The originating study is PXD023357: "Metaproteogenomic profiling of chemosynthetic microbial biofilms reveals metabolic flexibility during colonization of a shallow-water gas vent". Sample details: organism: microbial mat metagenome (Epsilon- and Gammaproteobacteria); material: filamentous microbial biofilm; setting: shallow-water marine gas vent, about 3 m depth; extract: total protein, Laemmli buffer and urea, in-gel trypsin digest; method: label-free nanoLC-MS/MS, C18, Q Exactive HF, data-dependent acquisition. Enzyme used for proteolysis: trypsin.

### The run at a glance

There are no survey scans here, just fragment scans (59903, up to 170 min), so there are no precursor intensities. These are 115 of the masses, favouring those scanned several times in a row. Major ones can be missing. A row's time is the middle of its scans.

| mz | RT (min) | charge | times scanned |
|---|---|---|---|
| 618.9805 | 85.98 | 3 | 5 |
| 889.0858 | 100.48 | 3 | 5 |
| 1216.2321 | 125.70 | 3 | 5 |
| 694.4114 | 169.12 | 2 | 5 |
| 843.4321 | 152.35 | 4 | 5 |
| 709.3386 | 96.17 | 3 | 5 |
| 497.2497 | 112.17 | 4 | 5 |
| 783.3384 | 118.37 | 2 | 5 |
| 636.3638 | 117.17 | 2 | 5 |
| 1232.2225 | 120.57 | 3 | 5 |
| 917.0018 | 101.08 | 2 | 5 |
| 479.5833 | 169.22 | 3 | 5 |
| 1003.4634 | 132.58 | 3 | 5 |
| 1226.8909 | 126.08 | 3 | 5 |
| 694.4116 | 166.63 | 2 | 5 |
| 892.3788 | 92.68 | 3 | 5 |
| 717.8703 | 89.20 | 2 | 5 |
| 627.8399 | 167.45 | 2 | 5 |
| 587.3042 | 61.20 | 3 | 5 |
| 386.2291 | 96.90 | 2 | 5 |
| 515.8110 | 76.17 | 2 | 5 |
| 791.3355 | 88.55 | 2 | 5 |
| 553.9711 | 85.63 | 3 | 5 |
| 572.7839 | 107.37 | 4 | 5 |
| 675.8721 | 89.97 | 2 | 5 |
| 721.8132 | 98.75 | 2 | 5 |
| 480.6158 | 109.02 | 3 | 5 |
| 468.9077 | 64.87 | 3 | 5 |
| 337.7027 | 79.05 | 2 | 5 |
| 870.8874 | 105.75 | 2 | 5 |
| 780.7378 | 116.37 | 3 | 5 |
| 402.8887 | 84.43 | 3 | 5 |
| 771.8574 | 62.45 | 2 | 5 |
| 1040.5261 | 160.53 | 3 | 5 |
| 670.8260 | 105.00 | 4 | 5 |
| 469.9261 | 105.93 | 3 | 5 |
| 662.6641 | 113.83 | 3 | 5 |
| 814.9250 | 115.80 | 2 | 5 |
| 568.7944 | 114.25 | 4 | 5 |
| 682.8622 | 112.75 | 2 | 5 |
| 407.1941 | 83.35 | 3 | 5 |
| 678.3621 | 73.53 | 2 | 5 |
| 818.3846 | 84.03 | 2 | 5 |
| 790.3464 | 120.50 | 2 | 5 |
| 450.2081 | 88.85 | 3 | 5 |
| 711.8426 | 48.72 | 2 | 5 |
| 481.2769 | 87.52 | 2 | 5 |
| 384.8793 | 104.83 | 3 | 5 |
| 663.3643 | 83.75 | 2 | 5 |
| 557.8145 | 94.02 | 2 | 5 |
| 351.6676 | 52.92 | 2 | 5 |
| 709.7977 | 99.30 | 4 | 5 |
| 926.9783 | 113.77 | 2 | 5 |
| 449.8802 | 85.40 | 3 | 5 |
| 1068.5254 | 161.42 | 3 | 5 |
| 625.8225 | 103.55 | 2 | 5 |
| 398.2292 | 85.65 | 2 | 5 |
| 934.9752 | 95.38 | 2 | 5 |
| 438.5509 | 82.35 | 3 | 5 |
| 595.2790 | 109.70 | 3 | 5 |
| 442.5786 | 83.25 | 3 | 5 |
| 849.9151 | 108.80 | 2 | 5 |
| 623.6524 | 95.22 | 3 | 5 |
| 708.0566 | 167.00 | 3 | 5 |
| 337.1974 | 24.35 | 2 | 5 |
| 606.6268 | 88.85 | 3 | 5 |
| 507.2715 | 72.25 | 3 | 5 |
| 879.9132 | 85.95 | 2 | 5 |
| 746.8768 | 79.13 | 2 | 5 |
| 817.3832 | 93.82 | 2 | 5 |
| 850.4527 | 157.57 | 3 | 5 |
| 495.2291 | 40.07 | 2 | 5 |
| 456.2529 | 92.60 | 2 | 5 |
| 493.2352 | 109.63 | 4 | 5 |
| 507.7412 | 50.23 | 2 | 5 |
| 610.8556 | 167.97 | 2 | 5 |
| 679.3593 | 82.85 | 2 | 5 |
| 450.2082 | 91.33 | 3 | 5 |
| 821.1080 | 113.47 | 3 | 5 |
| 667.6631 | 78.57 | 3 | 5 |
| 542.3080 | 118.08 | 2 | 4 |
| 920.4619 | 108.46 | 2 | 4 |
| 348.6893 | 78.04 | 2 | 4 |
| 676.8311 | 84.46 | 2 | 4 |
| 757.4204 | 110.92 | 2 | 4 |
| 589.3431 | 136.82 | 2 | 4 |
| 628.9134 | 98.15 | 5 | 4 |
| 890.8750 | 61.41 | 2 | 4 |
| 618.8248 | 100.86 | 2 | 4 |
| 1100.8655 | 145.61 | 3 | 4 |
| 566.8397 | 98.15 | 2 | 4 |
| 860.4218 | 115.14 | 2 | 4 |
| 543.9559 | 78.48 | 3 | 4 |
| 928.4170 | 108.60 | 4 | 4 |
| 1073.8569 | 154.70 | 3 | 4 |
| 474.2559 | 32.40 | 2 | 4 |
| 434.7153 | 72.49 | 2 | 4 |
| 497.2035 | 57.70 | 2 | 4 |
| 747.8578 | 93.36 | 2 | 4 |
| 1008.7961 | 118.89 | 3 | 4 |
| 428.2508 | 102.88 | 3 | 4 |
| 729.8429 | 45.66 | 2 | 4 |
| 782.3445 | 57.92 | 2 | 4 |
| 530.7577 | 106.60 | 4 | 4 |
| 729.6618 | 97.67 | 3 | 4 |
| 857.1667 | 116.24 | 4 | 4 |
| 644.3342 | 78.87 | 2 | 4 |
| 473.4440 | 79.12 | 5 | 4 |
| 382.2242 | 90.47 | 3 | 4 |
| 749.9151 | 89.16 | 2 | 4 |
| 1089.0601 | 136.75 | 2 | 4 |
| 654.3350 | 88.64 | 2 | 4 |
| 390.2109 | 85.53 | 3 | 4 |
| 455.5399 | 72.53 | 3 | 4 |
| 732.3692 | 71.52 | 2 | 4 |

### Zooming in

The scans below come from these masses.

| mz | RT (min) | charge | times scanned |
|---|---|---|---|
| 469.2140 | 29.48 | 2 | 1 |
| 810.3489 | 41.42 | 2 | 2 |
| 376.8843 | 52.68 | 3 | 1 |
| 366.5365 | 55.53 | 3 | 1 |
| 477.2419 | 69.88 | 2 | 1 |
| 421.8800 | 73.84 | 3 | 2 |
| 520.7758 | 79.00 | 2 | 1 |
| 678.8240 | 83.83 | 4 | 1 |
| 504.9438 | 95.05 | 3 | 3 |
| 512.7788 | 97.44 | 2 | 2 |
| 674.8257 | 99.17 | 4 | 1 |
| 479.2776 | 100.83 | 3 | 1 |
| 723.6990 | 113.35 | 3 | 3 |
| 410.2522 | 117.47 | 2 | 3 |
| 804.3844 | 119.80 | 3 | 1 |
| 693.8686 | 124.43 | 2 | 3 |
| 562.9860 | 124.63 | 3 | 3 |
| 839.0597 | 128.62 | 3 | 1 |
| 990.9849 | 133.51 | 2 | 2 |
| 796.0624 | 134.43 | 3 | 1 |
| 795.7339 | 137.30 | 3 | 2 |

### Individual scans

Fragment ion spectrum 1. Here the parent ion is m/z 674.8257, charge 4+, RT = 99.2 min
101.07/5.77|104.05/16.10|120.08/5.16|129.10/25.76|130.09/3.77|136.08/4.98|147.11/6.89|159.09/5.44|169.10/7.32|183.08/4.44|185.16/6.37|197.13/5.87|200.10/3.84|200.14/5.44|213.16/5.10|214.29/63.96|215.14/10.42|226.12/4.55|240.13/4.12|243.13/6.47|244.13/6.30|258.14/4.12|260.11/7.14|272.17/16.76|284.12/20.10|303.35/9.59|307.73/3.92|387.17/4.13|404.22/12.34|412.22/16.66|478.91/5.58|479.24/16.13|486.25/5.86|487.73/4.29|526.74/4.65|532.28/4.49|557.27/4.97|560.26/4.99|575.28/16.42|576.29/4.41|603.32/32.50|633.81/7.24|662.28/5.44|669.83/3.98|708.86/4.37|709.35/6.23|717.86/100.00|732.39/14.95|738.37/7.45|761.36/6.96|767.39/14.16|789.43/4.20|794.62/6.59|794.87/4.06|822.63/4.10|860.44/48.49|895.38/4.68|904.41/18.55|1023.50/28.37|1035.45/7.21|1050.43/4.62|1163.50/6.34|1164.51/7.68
Peak identities:
m/z 404.22: y3
m/z 532.28: y4
m/z 603.32: y5
m/z 860.44: y7
m/z 1023.50: y8
m/z 633.81: y10^2+
m/z 717.86: y12^2+
m/z 478.91: y12^3+
m/z 767.39: y13^2+
m/z 243.13: b2
m/z 486.25: b4
m/z 904.41: b8
m/z 1035.45: b9
m/z 1163.50: b10
m/z 708.86: y12-H2O^2+
m/z 709.35: y12-NH3^2+
m/z 215.14: a2
m/z 169.10: internal-PA
m/z 197.13: internal-VP
m/z 200.10: internal-AQ
m/z 240.13: internal-EK-H2O
m/z 244.13: internal-KD
m/z 258.14: internal-EK
m/z 260.11: internal-MQ
m/z 284.12: internal-PAD
m/z 412.22: internal-PADK
m/z 575.28: internal-PADKY
m/z 761.36: internal-PADKYW
m/z 101.07: imm(Q)
m/z 104.05: imm(M)
m/z 136.08: imm(Y)
m/z 159.09: imm(W)
m/z 1164.51: b10 M+1
Candidates: {"IEKDTMGEMQVPADKYWAAQTQR": "high"}

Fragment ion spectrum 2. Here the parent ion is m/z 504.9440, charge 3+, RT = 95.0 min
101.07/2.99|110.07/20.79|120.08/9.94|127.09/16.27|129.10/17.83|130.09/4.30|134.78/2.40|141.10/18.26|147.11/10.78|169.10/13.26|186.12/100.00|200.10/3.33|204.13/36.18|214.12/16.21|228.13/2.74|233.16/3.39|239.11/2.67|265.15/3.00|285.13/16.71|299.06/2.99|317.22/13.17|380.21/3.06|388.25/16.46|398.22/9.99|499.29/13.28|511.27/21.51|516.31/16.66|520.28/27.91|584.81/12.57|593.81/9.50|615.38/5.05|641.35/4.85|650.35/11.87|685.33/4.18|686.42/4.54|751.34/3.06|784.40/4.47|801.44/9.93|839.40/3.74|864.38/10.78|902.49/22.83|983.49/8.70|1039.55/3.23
Peak identities:
m/z 147.11: y1
m/z 204.13: y2
m/z 317.22: y3
m/z 388.25: y4
m/z 516.31: y5
m/z 615.38: y6
m/z 686.42: y7
m/z 801.44: y8
m/z 902.49: y9
m/z 1039.55: y10
m/z 520.28: y10^2+
m/z 593.81: y11^2+
m/z 650.35: y12^2+
m/z 214.12: b2
m/z 129.10: y1-H2O
m/z 130.09: y1-NH3
m/z 499.29: y5-NH3
m/z 511.27: y10-H2O^2+
m/z 584.81: y11-H2O^2+
m/z 641.35: y12-H2O^2+
m/z 186.12: a2
m/z 200.10: internal-QA
m/z 228.13: internal-VQ
m/z 239.11: internal-HT
m/z 285.13: internal-FH
m/z 398.22: internal-LFH
m/z 101.07: imm(Q)
m/z 110.07: imm(H)
m/z 120.08: imm(F)
Candidates: {"NVLFHTDAVQAIGK": "high"}

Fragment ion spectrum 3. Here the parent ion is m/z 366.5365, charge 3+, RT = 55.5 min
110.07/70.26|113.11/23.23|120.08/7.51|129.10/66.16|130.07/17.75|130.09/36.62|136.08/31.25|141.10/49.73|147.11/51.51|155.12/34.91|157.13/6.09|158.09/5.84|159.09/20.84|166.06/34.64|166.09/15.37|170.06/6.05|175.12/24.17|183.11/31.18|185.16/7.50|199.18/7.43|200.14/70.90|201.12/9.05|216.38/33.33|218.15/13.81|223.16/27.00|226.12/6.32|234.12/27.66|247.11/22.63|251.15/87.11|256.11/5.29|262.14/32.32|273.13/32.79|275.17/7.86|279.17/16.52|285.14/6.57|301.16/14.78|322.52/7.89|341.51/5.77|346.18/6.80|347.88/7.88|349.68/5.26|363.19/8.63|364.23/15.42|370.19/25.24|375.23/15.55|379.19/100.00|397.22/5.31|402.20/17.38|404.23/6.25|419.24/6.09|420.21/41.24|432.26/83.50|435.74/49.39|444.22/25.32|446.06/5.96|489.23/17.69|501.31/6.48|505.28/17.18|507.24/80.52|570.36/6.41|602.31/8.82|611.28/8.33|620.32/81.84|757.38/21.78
Peak identities:
m/z 147.11: y1
m/z 262.14: y2
m/z 363.19: y3
m/z 420.21: y4
m/z 507.24: y5
m/z 620.32: y6
m/z 757.38: y7
m/z 379.19: y7^2+
m/z 435.74: y8^2+
m/z 129.10: y1-H2O
m/z 130.09: y1-NH3
m/z 402.20: y4-H2O
m/z 489.23: y5-H2O
m/z 602.31: y6-H2O
m/z 370.19: y7-H2O^2+
m/z 200.14: a2
m/z 183.11: internal-LS-H2O
m/z 201.12: internal-LS
m/z 223.16: internal-IH-CO
m/z 251.15: internal-IH
m/z 364.23: internal-LIH
m/z 110.07: imm(H)
Candidates: {"NLIHLSGTDK": "high"}

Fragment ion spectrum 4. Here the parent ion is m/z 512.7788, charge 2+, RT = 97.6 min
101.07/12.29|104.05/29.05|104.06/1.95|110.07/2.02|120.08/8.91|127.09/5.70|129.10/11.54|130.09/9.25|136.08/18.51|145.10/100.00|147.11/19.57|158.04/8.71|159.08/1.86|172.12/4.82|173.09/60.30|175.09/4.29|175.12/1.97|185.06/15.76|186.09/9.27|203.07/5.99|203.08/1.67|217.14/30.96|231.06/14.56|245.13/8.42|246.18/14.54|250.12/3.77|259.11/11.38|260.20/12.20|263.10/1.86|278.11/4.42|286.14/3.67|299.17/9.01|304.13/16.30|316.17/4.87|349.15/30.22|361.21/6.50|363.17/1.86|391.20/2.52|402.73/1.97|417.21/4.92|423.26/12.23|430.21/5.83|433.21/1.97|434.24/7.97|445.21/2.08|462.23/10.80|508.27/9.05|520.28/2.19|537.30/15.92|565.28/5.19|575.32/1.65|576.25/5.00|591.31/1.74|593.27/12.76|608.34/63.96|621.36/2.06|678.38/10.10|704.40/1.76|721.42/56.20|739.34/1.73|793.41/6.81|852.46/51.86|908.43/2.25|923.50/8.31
Peak identities:
m/z 147.11: y1
m/z 260.20: y2
m/z 423.26: y3
m/z 537.30: y4
m/z 608.34: y5
m/z 721.42: y6
m/z 852.46: y7
m/z 923.50: y8
m/z 173.09: b2
m/z 304.13: b3
m/z 417.21: b4
m/z 129.10: y1-H2O
m/z 130.09: y1-NH3
m/z 520.28: y4-NH3
m/z 591.31: y5-NH3
m/z 704.40: y6-NH3
m/z 145.10: a2
m/z 175.09: internal-AM-CO
m/z 186.09: internal-AN
m/z 203.08: internal-AM
m/z 217.14: internal-MI-CO
m/z 245.13: internal-MI
m/z 250.12: internal-NY-CO
m/z 278.11: internal-NY
m/z 299.17: internal-IAN
m/z 316.17: internal-AMI
m/z 349.15: internal-ANY
m/z 391.20: internal-NYL
m/z 430.21: internal-MIAN
m/z 462.23: internal-IANY
m/z 104.05: imm(M)
m/z 136.08: imm(Y)
Candidates: {"TAMIANYLK": "high"}

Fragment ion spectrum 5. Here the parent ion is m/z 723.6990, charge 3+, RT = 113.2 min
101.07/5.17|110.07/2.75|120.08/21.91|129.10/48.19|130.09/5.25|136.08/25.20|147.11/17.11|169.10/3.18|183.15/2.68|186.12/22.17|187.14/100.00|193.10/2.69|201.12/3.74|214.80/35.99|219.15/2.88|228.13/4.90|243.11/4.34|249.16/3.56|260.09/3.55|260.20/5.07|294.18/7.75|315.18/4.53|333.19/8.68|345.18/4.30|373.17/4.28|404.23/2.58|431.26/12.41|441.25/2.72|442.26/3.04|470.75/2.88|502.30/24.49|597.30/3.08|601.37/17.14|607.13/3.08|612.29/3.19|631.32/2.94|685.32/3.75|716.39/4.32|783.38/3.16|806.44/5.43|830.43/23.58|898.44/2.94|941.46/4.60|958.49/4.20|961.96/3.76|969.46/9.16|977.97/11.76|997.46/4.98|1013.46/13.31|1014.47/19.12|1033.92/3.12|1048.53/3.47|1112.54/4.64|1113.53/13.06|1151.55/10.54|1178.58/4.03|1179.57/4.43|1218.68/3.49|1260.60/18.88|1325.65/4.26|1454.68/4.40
Peak identities:
m/z 147.11: y1
m/z 260.20: y2
m/z 431.26: y4
m/z 502.30: y5
m/z 601.37: y6
m/z 716.39: y7
m/z 830.43: y8
m/z 958.49: y9
m/z 1178.58: y11
m/z 1325.65: y12
m/z 1454.68: y13
m/z 977.97: y18^2+
m/z 1048.53: b10
m/z 129.10: y1-H2O
m/z 130.09: y1-NH3
m/z 941.46: y9-NH3
m/z 470.75: y9-H2O^2+
m/z 783.38: y14-NH3^2+
m/z 969.46: y18-NH3^2+
m/z 597.30: b11-H2O^2+
m/z 187.14: a2
m/z 201.12: internal-LS
m/z 228.13: internal-NI
m/z 243.11: internal-QN
m/z 260.09: internal-SDG
m/z 373.17: internal-LSDG
m/z 101.07: imm(Q)
m/z 120.08: imm(F)
m/z 136.08: imm(Y)
m/z 1179.57: y11 M+1
Candidates: {"TLSDGLKEFGYQNDVAGNIK": "high"}

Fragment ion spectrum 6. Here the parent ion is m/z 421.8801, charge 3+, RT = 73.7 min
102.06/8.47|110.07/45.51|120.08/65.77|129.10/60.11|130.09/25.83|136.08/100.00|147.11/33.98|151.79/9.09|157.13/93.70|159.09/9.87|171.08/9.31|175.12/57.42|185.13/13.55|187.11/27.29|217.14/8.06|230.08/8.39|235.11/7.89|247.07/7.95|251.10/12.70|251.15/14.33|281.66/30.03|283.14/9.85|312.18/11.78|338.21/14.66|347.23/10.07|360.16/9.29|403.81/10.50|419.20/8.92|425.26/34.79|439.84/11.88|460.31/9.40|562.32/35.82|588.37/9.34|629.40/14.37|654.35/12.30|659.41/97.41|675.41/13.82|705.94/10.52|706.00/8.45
Peak identities:
m/z 175.12: y1
m/z 312.18: y2
m/z 425.26: y3
m/z 562.32: y4
m/z 281.66: y4^2+
m/z 675.41: y5
m/z 338.21: y5^2+
m/z 230.08: b2
m/z 360.16: internal-DML
m/z 110.07: imm(H)
Candidates: {"DNDMLLHLHR": "fairly high"}

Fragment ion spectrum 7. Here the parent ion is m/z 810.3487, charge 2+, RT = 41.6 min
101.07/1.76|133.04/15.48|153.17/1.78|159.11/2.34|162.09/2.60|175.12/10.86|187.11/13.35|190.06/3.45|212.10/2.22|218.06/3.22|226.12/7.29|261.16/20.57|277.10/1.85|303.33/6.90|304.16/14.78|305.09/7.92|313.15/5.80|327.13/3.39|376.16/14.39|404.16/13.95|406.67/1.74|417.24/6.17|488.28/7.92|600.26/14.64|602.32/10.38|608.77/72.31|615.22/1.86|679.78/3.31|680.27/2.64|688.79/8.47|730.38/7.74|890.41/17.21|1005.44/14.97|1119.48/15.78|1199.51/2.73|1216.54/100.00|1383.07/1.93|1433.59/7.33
Peak identities:
m/z 175.12: y1
m/z 304.16: y2
m/z 417.24: y3
m/z 488.28: y4
m/z 602.32: y5
m/z 730.38: y6
m/z 890.41: y7
m/z 1005.44: y8
m/z 1119.48: y9
m/z 1216.54: y10
m/z 608.77: y10^2+
m/z 688.79: y11^2+
m/z 1433.59: y12
m/z 187.11: b2
m/z 404.16: b4
m/z 1199.51: y10-NH3
m/z 600.26: y10-NH3^2+
m/z 679.78: y11-H2O^2+
m/z 680.27: y11-NH3^2+
m/z 226.12: b3-H2O
m/z 159.11: a2
m/z 376.16: a4
m/z 190.06: internal-GC(cam)-CO
m/z 212.10: internal-PN
m/z 218.06: internal-GC(cam)
m/z 305.09: internal-SGC(cam)
m/z 327.13: internal-PND
m/z 615.22: internal-PNDC(cam)Q
m/z 101.07: imm(Q)
m/z 133.04: imm(C(cam))
Candidates: {"VSGC(cam)PNDC(cam)QNAIER": "high"}

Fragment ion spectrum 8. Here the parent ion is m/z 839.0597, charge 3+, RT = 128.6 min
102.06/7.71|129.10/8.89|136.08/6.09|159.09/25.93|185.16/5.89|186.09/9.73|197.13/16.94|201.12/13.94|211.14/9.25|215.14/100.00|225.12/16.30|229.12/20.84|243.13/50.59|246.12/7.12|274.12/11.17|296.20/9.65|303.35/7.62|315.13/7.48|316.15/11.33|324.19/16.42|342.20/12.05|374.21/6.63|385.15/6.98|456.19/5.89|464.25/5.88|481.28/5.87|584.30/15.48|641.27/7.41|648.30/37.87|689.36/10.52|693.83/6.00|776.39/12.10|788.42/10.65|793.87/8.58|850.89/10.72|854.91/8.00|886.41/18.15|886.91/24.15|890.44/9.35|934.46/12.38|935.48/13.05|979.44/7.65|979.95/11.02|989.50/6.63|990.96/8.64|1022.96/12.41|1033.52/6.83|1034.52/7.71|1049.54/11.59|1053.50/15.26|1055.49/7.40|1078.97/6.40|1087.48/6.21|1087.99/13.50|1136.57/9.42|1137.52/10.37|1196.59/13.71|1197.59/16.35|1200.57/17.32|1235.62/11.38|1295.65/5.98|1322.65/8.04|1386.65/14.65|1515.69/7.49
Peak identities:
m/z 648.30: y5
m/z 776.39: y6
m/z 890.44: y7
m/z 1053.50: y8
m/z 1200.57: y9
m/z 1386.65: y10
m/z 693.83: y10^2+
m/z 1515.69: y11
m/z 793.87: y12^2+
m/z 850.89: y13^2+
m/z 886.41: y14^2+
m/z 979.44: y15^2+
m/z 1022.96: y16^2+
m/z 1087.48: y17^2+
m/z 243.13: b2
m/z 342.20: b3
m/z 129.10: y1-H2O
m/z 584.30: y5-CH4SO
m/z 989.50: y8-CH4SO
m/z 1136.57: y9-CH4SO
m/z 1322.65: y10-CH4SO
m/z 990.96: y16-CH4SO^2+
m/z 1055.49: y17-CH4SO^2+
m/z 1078.97: y17-NH3^2+
m/z 225.12: b2-H2O
m/z 324.19: b3-H2O
m/z 102.06: a1
m/z 215.14: a2
m/z 186.09: internal-AN
m/z 201.12: internal-VT(fo)-CO
m/z 229.12: internal-VT(fo)
m/z 246.12: internal-SW-CO
m/z 274.12: internal-SW
m/z 315.13: internal-NAE
m/z 316.15: internal-VT(fo)S
m/z 136.08: imm(Y)
m/z 159.09: imm(W)
m/z 886.91: y14^2+ M+1
m/z 979.95: y15^2+ M+1
m/z 1087.99: y17^2+ M+1
Candidates: {"EIVT(fo)SWANAEWFYNKPEM(ox)QK": "fairly high"}

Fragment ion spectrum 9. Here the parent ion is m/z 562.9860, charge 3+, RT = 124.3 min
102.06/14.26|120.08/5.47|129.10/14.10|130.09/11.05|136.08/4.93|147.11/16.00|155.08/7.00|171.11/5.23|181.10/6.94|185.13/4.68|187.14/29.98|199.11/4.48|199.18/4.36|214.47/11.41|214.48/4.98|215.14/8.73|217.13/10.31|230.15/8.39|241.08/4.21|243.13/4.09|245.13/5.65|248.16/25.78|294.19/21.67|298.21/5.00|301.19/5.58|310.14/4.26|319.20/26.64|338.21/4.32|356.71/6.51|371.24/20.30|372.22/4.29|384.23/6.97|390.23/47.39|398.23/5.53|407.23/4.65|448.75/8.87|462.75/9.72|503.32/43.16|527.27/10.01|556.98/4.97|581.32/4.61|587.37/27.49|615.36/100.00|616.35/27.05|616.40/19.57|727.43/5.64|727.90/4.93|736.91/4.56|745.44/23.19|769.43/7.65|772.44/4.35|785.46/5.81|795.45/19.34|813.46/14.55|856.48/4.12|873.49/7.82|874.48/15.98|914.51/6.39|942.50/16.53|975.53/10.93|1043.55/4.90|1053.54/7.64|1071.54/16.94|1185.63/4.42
Peak identities:
m/z 147.11: y1
m/z 248.16: y2
m/z 319.20: y3
m/z 874.48: y8
m/z 975.53: y9
m/z 736.91: y13^2+
m/z 215.14: b2
m/z 371.24: b3
m/z 615.36: b5
m/z 356.71: b6^2+
m/z 813.46: b7
m/z 407.23: b7^2+
m/z 129.10: y1-H2O
m/z 130.09: y1-NH3
m/z 230.15: y2-H2O
m/z 301.19: y3-H2O
m/z 856.48: y8-H2O
m/z 727.90: y13-H2O^2+
m/z 795.45: b7-H2O
m/z 398.23: b7-H2O^2+
m/z 187.14: a2
m/z 587.37: a5
m/z 785.46: a7
m/z 556.98: parent-H2O^3+
m/z 171.11: internal-PT-CO
m/z 181.10: internal-PT-H2O
m/z 199.11: internal-PT
m/z 217.13: internal-PF-CO
m/z 243.13: internal-EL
m/z 245.13: internal-PF
m/z 102.06: imm(E)
m/z 120.08: imm(F)
Candidates: {"TIRPFPTAELLEATK": "medium", "TIRPFPTEALLEATK": "very low"}

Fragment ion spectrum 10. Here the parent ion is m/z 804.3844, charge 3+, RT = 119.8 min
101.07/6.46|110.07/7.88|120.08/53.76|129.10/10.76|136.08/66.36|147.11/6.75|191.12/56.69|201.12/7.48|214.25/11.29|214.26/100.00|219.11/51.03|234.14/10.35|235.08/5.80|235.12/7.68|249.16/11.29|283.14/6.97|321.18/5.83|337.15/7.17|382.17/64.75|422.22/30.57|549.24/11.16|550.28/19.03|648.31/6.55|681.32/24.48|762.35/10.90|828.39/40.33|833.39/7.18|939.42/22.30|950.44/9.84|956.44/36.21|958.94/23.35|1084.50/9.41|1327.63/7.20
Peak identities:
m/z 147.11: y1
m/z 234.14: y2
m/z 321.18: y3
m/z 422.22: y4
m/z 550.28: y5
m/z 681.32: y6
m/z 828.39: y7
m/z 956.44: y8
m/z 1084.50: y9
m/z 958.94: y17^2+
m/z 219.11: b2
m/z 382.17: b3
m/z 1327.63: b12
m/z 129.10: y1-H2O
m/z 939.42: y8-NH3
m/z 950.44: y17-NH3^2+
m/z 191.12: a2
m/z 235.12: internal-PH
m/z 549.24: internal-PHEGQ
m/z 648.31: internal-PHEGQV
m/z 101.07: imm(Q)
m/z 110.07: imm(H)
m/z 120.08: imm(F)
m/z 136.08: imm(Y)
Candidates: {"AFYIPHEGQVNAQQFMQTSSK": "high"}

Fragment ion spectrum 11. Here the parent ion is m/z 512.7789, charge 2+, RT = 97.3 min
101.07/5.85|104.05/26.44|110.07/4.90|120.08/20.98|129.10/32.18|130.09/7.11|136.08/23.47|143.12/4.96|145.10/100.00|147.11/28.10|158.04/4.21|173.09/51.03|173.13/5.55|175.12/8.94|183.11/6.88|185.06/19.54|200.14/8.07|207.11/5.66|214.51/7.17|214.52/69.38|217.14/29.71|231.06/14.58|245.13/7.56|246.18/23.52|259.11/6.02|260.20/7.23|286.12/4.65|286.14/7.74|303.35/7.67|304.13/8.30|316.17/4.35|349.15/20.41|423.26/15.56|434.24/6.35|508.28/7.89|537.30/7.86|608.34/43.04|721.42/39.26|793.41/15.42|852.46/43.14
Same precursor as scan 4 and at about the same time. The peaks in common include scan 4's b3, y1, y2, y3, y4, y5, y6 and y7.
Peak identities:
m/z 147.11: y1
m/z 260.20: y2
m/z 423.26: y3
m/z 537.30: y4
m/z 608.34: y5
m/z 721.42: y6
m/z 852.46: y7
m/z 173.09: b2
m/z 304.13: b3
m/z 129.10: y1-H2O
m/z 130.09: y1-NH3
m/z 286.12: b3-H2O
m/z 145.10: a2
m/z 217.14: internal-MI-CO
m/z 245.13: internal-MI
m/z 316.17: internal-AMI
m/z 349.15: internal-ANY
m/z 104.05: imm(M)
m/z 136.08: imm(Y)
Candidates: {"TAMIANYLK": "high"}

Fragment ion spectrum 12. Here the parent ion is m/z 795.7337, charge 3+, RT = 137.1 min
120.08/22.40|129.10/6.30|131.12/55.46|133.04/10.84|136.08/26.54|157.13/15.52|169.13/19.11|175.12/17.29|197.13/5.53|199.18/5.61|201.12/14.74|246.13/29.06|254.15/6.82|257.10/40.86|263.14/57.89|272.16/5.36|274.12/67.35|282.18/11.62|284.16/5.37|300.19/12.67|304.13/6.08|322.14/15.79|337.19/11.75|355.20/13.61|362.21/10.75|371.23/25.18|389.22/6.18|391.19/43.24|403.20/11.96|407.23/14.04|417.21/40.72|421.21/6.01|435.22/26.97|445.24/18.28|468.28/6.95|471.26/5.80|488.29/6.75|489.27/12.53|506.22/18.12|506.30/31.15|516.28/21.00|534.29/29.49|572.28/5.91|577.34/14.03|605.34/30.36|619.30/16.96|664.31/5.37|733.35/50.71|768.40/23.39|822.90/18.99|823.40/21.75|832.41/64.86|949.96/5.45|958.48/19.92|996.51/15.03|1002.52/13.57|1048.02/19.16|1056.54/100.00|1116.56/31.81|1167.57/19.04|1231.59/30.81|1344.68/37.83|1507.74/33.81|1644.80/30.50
Peak identities:
m/z 175.12: y1
m/z 391.19: y3
m/z 506.22: y4
m/z 619.30: y5
m/z 733.35: y6
m/z 832.41: y7
m/z 1002.52: y9
m/z 1116.56: y10
m/z 1231.59: y11
m/z 1344.68: y12
m/z 1507.74: y13
m/z 1644.80: y14
m/z 822.90: y14^2+
m/z 958.48: y17^2+
m/z 1056.54: y19^2+
m/z 274.12: b2
m/z 949.96: y17-NH3^2+
m/z 1048.02: y19-NH3^2+
m/z 246.13: a2
m/z 169.13: internal-PV-CO
m/z 197.13: internal-PV
m/z 254.15: internal-SAL-H2O
m/z 272.16: internal-SAL
m/z 284.16: internal-PVS
m/z 355.20: internal-PVSA
m/z 371.23: internal-VSAL
m/z 468.28: internal-PVSAL
m/z 605.34: internal-PVSALH
m/z 133.04: imm(C(cam))
m/z 136.08: imm(Y)
m/z 823.40: y14^2+ M+1
Candidates: {"IC(cam)PVSALHYLDNGIVNIDSER": "high"}

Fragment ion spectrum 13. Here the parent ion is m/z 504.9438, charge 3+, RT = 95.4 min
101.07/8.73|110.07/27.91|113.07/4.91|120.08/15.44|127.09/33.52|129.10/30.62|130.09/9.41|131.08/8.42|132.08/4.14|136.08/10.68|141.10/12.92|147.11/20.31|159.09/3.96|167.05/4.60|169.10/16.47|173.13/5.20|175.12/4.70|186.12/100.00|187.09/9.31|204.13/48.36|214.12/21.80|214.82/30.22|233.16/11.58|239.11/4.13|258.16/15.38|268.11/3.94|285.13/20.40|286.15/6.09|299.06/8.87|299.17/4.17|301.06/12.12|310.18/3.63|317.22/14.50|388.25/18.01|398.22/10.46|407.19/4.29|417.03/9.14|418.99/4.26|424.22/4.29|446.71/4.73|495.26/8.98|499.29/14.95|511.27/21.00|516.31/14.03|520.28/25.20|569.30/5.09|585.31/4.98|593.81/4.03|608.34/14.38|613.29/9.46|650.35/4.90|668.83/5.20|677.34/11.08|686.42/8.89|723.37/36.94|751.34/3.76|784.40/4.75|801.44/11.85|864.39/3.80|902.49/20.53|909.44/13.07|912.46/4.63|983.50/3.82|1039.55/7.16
The same precursor as scan 2 and at about the same time. Shared peaks include scan 2's y5, y7, y8, y9, y10, y10^2+, y11^2+ and y12^2+.
Peak identities:
m/z 147.11: y1
m/z 204.13: y2
m/z 317.22: y3
m/z 388.25: y4
m/z 516.31: y5
m/z 686.42: y7
m/z 801.44: y8
m/z 902.49: y9
m/z 1039.55: y10
m/z 520.28: y10^2+
m/z 593.81: y11^2+
m/z 650.35: y12^2+
m/z 214.12: b2
m/z 129.10: y1-H2O
m/z 130.09: y1-NH3
m/z 499.29: y5-NH3
m/z 511.27: y10-H2O^2+
m/z 310.18: b3-NH3
m/z 186.12: a2
m/z 239.11: internal-HT
m/z 285.13: internal-FH
m/z 299.17: internal-AVQ
m/z 398.22: internal-LFH
m/z 101.07: imm(Q)
m/z 110.07: imm(H)
m/z 120.08: imm(F)
Candidates: {"NVLFHTDAVQAIGK": "high"}

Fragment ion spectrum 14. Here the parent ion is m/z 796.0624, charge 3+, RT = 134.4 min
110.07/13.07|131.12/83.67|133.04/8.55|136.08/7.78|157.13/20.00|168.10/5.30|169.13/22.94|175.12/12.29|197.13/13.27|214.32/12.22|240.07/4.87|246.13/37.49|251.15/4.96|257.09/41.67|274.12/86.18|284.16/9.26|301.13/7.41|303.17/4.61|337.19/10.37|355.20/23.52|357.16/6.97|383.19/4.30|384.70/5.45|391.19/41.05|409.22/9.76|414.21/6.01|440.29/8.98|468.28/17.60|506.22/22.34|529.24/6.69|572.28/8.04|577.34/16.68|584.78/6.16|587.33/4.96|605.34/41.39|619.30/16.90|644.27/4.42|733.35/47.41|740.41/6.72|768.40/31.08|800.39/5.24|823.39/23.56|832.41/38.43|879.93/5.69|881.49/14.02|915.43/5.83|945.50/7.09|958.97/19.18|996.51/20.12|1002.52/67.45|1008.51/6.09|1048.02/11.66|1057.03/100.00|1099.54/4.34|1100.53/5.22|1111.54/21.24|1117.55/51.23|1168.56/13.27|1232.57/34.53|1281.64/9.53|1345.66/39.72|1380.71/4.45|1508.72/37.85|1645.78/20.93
Against scan 12, this peptide measures about 0.99 Da heavier. Recurring here: scan 12's b2, y1, y3, y4, y5, y6, y7 and y9. Shifted by that mass: scan 12's y10 to 1117.55, y11 to 1232.57, y12 to 1345.66, y13 to 1508.72, y14 to 1645.78.
Peak identities:
m/z 175.12: y1
m/z 391.19: y3
m/z 506.22: y4
m/z 619.30: y5
m/z 733.35: y6
m/z 832.41: y7
m/z 945.50: y8
m/z 1002.52: y9
m/z 1117.55: y10
m/z 1232.57: y11
m/z 1345.66: y12
m/z 1508.72: y13
m/z 1645.78: y14
m/z 823.39: y14^2+
m/z 879.93: y15^2+
m/z 958.97: y17^2+
m/z 1008.51: y18^2+
m/z 1057.03: y19^2+
m/z 274.12: b2
m/z 1099.54: y10-H2O
m/z 1100.53: y10-NH3
m/z 1048.02: y19-H2O^2+
m/z 246.13: a2
m/z 169.13: internal-PV-CO
m/z 197.13: internal-PV
m/z 251.15: internal-LH
m/z 284.16: internal-PVS
m/z 301.13: internal-HY
m/z 355.20: internal-PVSA
m/z 357.16: internal-C(cam)PV
m/z 409.22: internal-SALH
m/z 414.21: internal-LHY
m/z 440.29: internal-IVNI
m/z 468.28: internal-PVSAL
m/z 529.24: internal-HYLD
m/z 605.34: internal-PVSALH
m/z 110.07: imm(H)
m/z 133.04: imm(C(cam))
m/z 136.08: imm(Y)
Candidates: {"IC(cam)PVSALHYLDN(deam)GIVNIDSER": "high"}

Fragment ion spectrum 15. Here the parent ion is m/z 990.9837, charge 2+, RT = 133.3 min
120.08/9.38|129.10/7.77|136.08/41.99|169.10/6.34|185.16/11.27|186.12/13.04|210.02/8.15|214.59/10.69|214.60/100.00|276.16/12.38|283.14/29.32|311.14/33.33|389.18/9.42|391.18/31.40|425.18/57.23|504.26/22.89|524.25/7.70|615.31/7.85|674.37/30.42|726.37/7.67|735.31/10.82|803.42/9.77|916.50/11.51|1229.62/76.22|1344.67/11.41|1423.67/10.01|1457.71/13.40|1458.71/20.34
Peak identities:
m/z 276.16: y2
m/z 391.18: y3
m/z 674.37: y6
m/z 803.42: y7
m/z 916.50: y8
m/z 1229.62: y11
m/z 615.31: y11^2+
m/z 1457.71: y13
m/z 311.14: b2
m/z 425.18: b3
m/z 524.25: b4
m/z 129.10: y1-H2O
m/z 735.31: b6-NH3
m/z 283.14: a2
m/z 120.08: imm(F)
m/z 136.08: imm(Y)
m/z 1458.71: y13 M+1
Candidates: {"YFNVNNPSEIEALVDEK": "high"}

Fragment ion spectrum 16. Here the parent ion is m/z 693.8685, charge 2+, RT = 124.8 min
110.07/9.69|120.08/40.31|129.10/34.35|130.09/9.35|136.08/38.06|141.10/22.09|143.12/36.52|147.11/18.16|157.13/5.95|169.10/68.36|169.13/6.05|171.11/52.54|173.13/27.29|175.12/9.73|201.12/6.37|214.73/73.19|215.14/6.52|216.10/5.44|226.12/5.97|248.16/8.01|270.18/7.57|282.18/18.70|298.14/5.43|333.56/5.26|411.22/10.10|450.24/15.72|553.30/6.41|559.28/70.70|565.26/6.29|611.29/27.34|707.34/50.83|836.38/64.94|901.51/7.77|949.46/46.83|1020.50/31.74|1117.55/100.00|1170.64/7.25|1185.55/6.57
Peak identities:
m/z 147.11: y1
m/z 248.16: y2
m/z 450.24: y4
m/z 565.26: y5
m/z 707.34: y7
m/z 836.38: y8
m/z 949.46: y9
m/z 1020.50: y10
m/z 1117.55: y11
m/z 559.28: y11^2+
m/z 171.11: b2
m/z 270.18: b3
m/z 129.10: y1-H2O
m/z 130.09: y1-NH3
m/z 143.12: a2
m/z 141.10: internal-PA-CO
m/z 169.10: internal-PA
m/z 282.18: internal-PAI
m/z 411.22: internal-PAIE
m/z 553.30: internal-PAIEAA
Candidates: {"GLVPAIEAADAMTK": "high"}

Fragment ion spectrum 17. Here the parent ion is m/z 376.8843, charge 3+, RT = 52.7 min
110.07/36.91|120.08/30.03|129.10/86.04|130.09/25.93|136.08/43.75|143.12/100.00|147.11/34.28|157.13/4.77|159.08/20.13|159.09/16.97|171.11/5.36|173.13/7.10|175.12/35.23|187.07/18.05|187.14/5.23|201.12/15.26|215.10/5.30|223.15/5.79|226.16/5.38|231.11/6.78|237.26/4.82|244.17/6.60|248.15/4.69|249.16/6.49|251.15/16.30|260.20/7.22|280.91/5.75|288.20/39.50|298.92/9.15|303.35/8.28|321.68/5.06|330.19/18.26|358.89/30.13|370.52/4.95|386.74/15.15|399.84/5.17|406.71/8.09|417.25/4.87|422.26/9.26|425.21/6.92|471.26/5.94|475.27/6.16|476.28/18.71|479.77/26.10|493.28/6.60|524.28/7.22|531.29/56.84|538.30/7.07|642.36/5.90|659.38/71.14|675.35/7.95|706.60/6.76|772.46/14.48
Peak identities:
m/z 175.12: y1
m/z 288.20: y2
m/z 417.25: y3
m/z 531.29: y4
m/z 659.38: y5
m/z 330.19: y5^2+
m/z 772.46: y6
m/z 386.74: y6^2+
m/z 422.26: y7^2+
m/z 479.77: y8^2+
m/z 171.11: b2
m/z 642.36: y5-NH3
m/z 321.68: y5-NH3^2+
m/z 471.26: y8-NH3^2+
m/z 143.12: a2
m/z 159.08: internal-DA-CO
m/z 187.07: internal-DA
m/z 215.10: internal-VD
Candidates: {"AVDAIKNELR": "high"}

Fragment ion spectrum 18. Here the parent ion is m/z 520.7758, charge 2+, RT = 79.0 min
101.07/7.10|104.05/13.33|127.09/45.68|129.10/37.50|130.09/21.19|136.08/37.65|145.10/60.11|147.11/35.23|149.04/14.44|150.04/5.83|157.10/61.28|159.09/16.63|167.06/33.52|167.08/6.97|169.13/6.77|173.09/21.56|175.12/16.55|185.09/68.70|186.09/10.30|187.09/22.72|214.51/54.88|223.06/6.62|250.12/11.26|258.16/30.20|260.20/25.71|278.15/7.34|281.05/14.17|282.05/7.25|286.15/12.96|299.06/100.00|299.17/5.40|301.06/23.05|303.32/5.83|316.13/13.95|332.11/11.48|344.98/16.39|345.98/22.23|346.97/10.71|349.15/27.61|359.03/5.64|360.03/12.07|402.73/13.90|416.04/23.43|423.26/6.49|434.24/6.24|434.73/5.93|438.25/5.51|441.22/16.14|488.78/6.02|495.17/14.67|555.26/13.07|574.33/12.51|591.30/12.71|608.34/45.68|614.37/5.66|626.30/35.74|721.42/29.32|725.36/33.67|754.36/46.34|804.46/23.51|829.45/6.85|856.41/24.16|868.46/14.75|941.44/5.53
Compared with scan 11, the neutral mass is about 15.99 Da heavier. Shared peaks include that scan's b2, y1, y2, y3, y5 and y6. Moved by the same mass: scan 11's y7 to 868.46.
Peak identities:
m/z 147.11: y1
m/z 260.20: y2
m/z 423.26: y3
m/z 608.34: y5
m/z 721.42: y6
m/z 868.46: y7
m/z 434.73: y7^2+
m/z 173.09: b2
m/z 129.10: y1-H2O
m/z 130.09: y1-NH3
m/z 804.46: y7-CH4SO
m/z 402.73: y7-CH4SO^2+
m/z 145.10: a2
m/z 488.78: parent-CH4SO^2+
m/z 299.17: internal-IAN
m/z 349.15: internal-ANY
m/z 104.05: imm(M)
m/z 136.08: imm(Y)
Candidates: {"TAM(ox)IANYLK": "high"}

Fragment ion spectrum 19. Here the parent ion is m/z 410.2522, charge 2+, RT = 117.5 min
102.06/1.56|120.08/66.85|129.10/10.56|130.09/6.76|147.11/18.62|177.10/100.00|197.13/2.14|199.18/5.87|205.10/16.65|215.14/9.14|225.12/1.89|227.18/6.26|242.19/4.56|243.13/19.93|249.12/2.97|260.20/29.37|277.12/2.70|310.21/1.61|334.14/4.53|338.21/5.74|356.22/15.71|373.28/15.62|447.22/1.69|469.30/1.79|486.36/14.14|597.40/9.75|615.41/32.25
Peak identities: none made
Candidates: unidentified

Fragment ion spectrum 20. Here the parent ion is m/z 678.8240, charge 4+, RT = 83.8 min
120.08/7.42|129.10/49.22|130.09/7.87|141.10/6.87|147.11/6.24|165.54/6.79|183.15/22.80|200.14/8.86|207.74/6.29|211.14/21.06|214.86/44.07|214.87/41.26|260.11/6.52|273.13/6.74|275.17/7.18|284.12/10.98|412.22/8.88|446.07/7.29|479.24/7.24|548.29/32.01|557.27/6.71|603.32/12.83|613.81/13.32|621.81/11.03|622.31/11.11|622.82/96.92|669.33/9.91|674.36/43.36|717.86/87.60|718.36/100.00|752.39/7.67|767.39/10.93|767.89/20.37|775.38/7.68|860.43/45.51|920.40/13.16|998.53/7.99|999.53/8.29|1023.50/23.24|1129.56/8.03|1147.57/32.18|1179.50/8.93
Against scan 1, the neutral mass is about 15.99 Da heavier. Shared peaks include that scan's y5, y7, y8, y12^2+ and y13^2+. Moved by the same mass: that scan's b8 to 920.40, b10 to 1179.50.
Peak identities:
m/z 603.32: y5
m/z 674.36: y6
m/z 860.43: y7
m/z 1023.50: y8
m/z 669.33: y11^2+
m/z 717.86: y12^2+
m/z 767.39: y13^2+
m/z 920.40: b8
m/z 1179.50: b10
m/z 284.12: internal-PAD
m/z 412.22: internal-PADK
m/z 718.36: y12^2+ M+1
Candidates: {"IEKDTM(ox)GEMQVPADKYWAAQTQR": "fairly high"}

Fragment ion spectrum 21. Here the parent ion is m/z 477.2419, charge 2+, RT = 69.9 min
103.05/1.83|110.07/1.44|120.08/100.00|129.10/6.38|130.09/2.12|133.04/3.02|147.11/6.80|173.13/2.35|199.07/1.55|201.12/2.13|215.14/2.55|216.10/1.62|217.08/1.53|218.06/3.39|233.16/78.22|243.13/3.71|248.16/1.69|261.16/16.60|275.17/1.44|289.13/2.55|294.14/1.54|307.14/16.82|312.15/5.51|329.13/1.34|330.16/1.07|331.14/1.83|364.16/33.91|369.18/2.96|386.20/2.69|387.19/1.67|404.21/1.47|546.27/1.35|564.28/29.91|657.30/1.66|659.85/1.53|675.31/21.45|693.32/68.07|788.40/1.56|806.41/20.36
Peak identities:
m/z 147.11: y1
m/z 307.14: y2
m/z 364.16: y3
m/z 564.28: y5
m/z 693.32: y6
m/z 806.41: y7
m/z 261.16: b2
m/z 129.10: y1-H2O
m/z 130.09: y1-NH3
m/z 289.13: y2-H2O
m/z 546.27: y5-H2O
m/z 675.31: y6-H2O
m/z 788.40: y7-H2O
m/z 233.16: a2
m/z 173.13: internal-SL-CO
m/z 199.07: internal-ES-H2O
m/z 201.12: internal-SL
m/z 215.14: internal-LE-CO
m/z 217.08: internal-ES
m/z 218.06: internal-GC(cam)
m/z 243.13: internal-LE
m/z 312.15: internal-LES-H2O
m/z 330.16: internal-LES
m/z 331.14: internal-LGC(cam)
m/z 387.19: internal-ESLG
m/z 120.08: imm(F)
m/z 133.04: imm(C(cam))
Candidates: {"FLESLGC(cam)K": "fairly high"}

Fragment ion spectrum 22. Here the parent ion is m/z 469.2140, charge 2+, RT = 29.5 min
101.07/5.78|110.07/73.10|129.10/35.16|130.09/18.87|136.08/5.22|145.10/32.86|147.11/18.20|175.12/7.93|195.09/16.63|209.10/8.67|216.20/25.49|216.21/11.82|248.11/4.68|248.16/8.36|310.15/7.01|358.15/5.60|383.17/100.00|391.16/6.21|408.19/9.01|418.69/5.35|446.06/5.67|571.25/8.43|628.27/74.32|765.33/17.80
Peak identities:
m/z 147.11: y1
m/z 248.16: y2
m/z 408.19: y3
m/z 571.25: y4
m/z 628.27: y5
m/z 765.33: y6
m/z 383.17: y6^2+
m/z 418.69: y7^2+
m/z 310.15: b3
m/z 129.10: y1-H2O
m/z 130.09: y1-NH3
m/z 391.16: y3-NH3
m/z 145.10: a2
m/z 195.09: internal-HG
m/z 209.10: internal-AH
m/z 358.15: internal-HGY
m/z 110.07: imm(H)
m/z 136.08: imm(Y)
Candidates: {"TAHGYC(cam)TK": "high"}

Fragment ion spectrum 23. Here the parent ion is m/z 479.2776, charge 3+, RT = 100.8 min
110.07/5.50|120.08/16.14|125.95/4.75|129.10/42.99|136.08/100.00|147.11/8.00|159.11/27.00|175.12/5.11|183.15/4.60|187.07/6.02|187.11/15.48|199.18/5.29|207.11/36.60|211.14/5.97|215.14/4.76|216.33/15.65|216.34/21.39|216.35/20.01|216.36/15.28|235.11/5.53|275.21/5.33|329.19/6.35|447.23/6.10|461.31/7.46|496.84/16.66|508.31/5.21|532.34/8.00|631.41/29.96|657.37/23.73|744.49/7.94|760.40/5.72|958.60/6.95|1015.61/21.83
Peak identities:
m/z 147.11: y1
m/z 275.21: y2
m/z 461.31: y4
m/z 532.34: y5
m/z 631.41: y6
m/z 744.49: y7
m/z 958.60: y9
m/z 1015.61: y10
m/z 508.31: y10^2+
m/z 235.11: b2
m/z 129.10: y1-H2O
m/z 207.11: a2
m/z 159.11: internal-SV-CO
m/z 187.11: internal-SV
m/z 136.08: imm(Y)
Candidates: {"YASVGDVIVASVKK": "high"}

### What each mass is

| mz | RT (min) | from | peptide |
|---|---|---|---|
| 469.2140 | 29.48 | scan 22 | TAHGYC(cam)TK |
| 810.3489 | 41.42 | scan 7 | VSGC(cam)PNDC(cam)QNAIER |
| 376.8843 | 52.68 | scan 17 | AVDAIKNELR |
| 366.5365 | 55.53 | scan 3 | NLIHLSGTDK |
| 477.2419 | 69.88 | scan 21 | FLESLGC(cam)K |
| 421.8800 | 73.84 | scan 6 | DNDMLLHLHR |
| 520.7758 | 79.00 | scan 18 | TAM(ox)IANYLK |
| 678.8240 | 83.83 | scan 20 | IEKDTM(ox)GEMQVPADKYWAAQTQR |
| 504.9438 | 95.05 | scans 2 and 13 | NVLFHTDAVQAIGK |
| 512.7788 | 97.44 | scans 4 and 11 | TAMIANYLK |
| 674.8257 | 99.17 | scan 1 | IEKDTMGEMQVPADKYWAAQTQR |
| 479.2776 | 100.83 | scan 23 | YASVGDVIVASVKK |
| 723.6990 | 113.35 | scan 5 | TLSDGLKEFGYQNDVAGNIK |
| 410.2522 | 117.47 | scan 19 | unlabelled |
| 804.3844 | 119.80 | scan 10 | AFYIPHEGQVNAQQFMQTSSK |
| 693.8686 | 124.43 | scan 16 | GLVPAIEAADAMTK |
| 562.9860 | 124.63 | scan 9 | TIRPFPTAELLEATK (uncertain) |
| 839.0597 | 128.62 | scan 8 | EIVT(fo)SWANAEWFYNKPEM(ox)QK |
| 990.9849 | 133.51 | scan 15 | YFNVNNPSEIEALVDEK |
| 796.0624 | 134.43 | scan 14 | IC(cam)PVSALHYLDN(deam)GIVNIDSER |
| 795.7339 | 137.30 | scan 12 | IC(cam)PVSALHYLDNGIVNIDSER |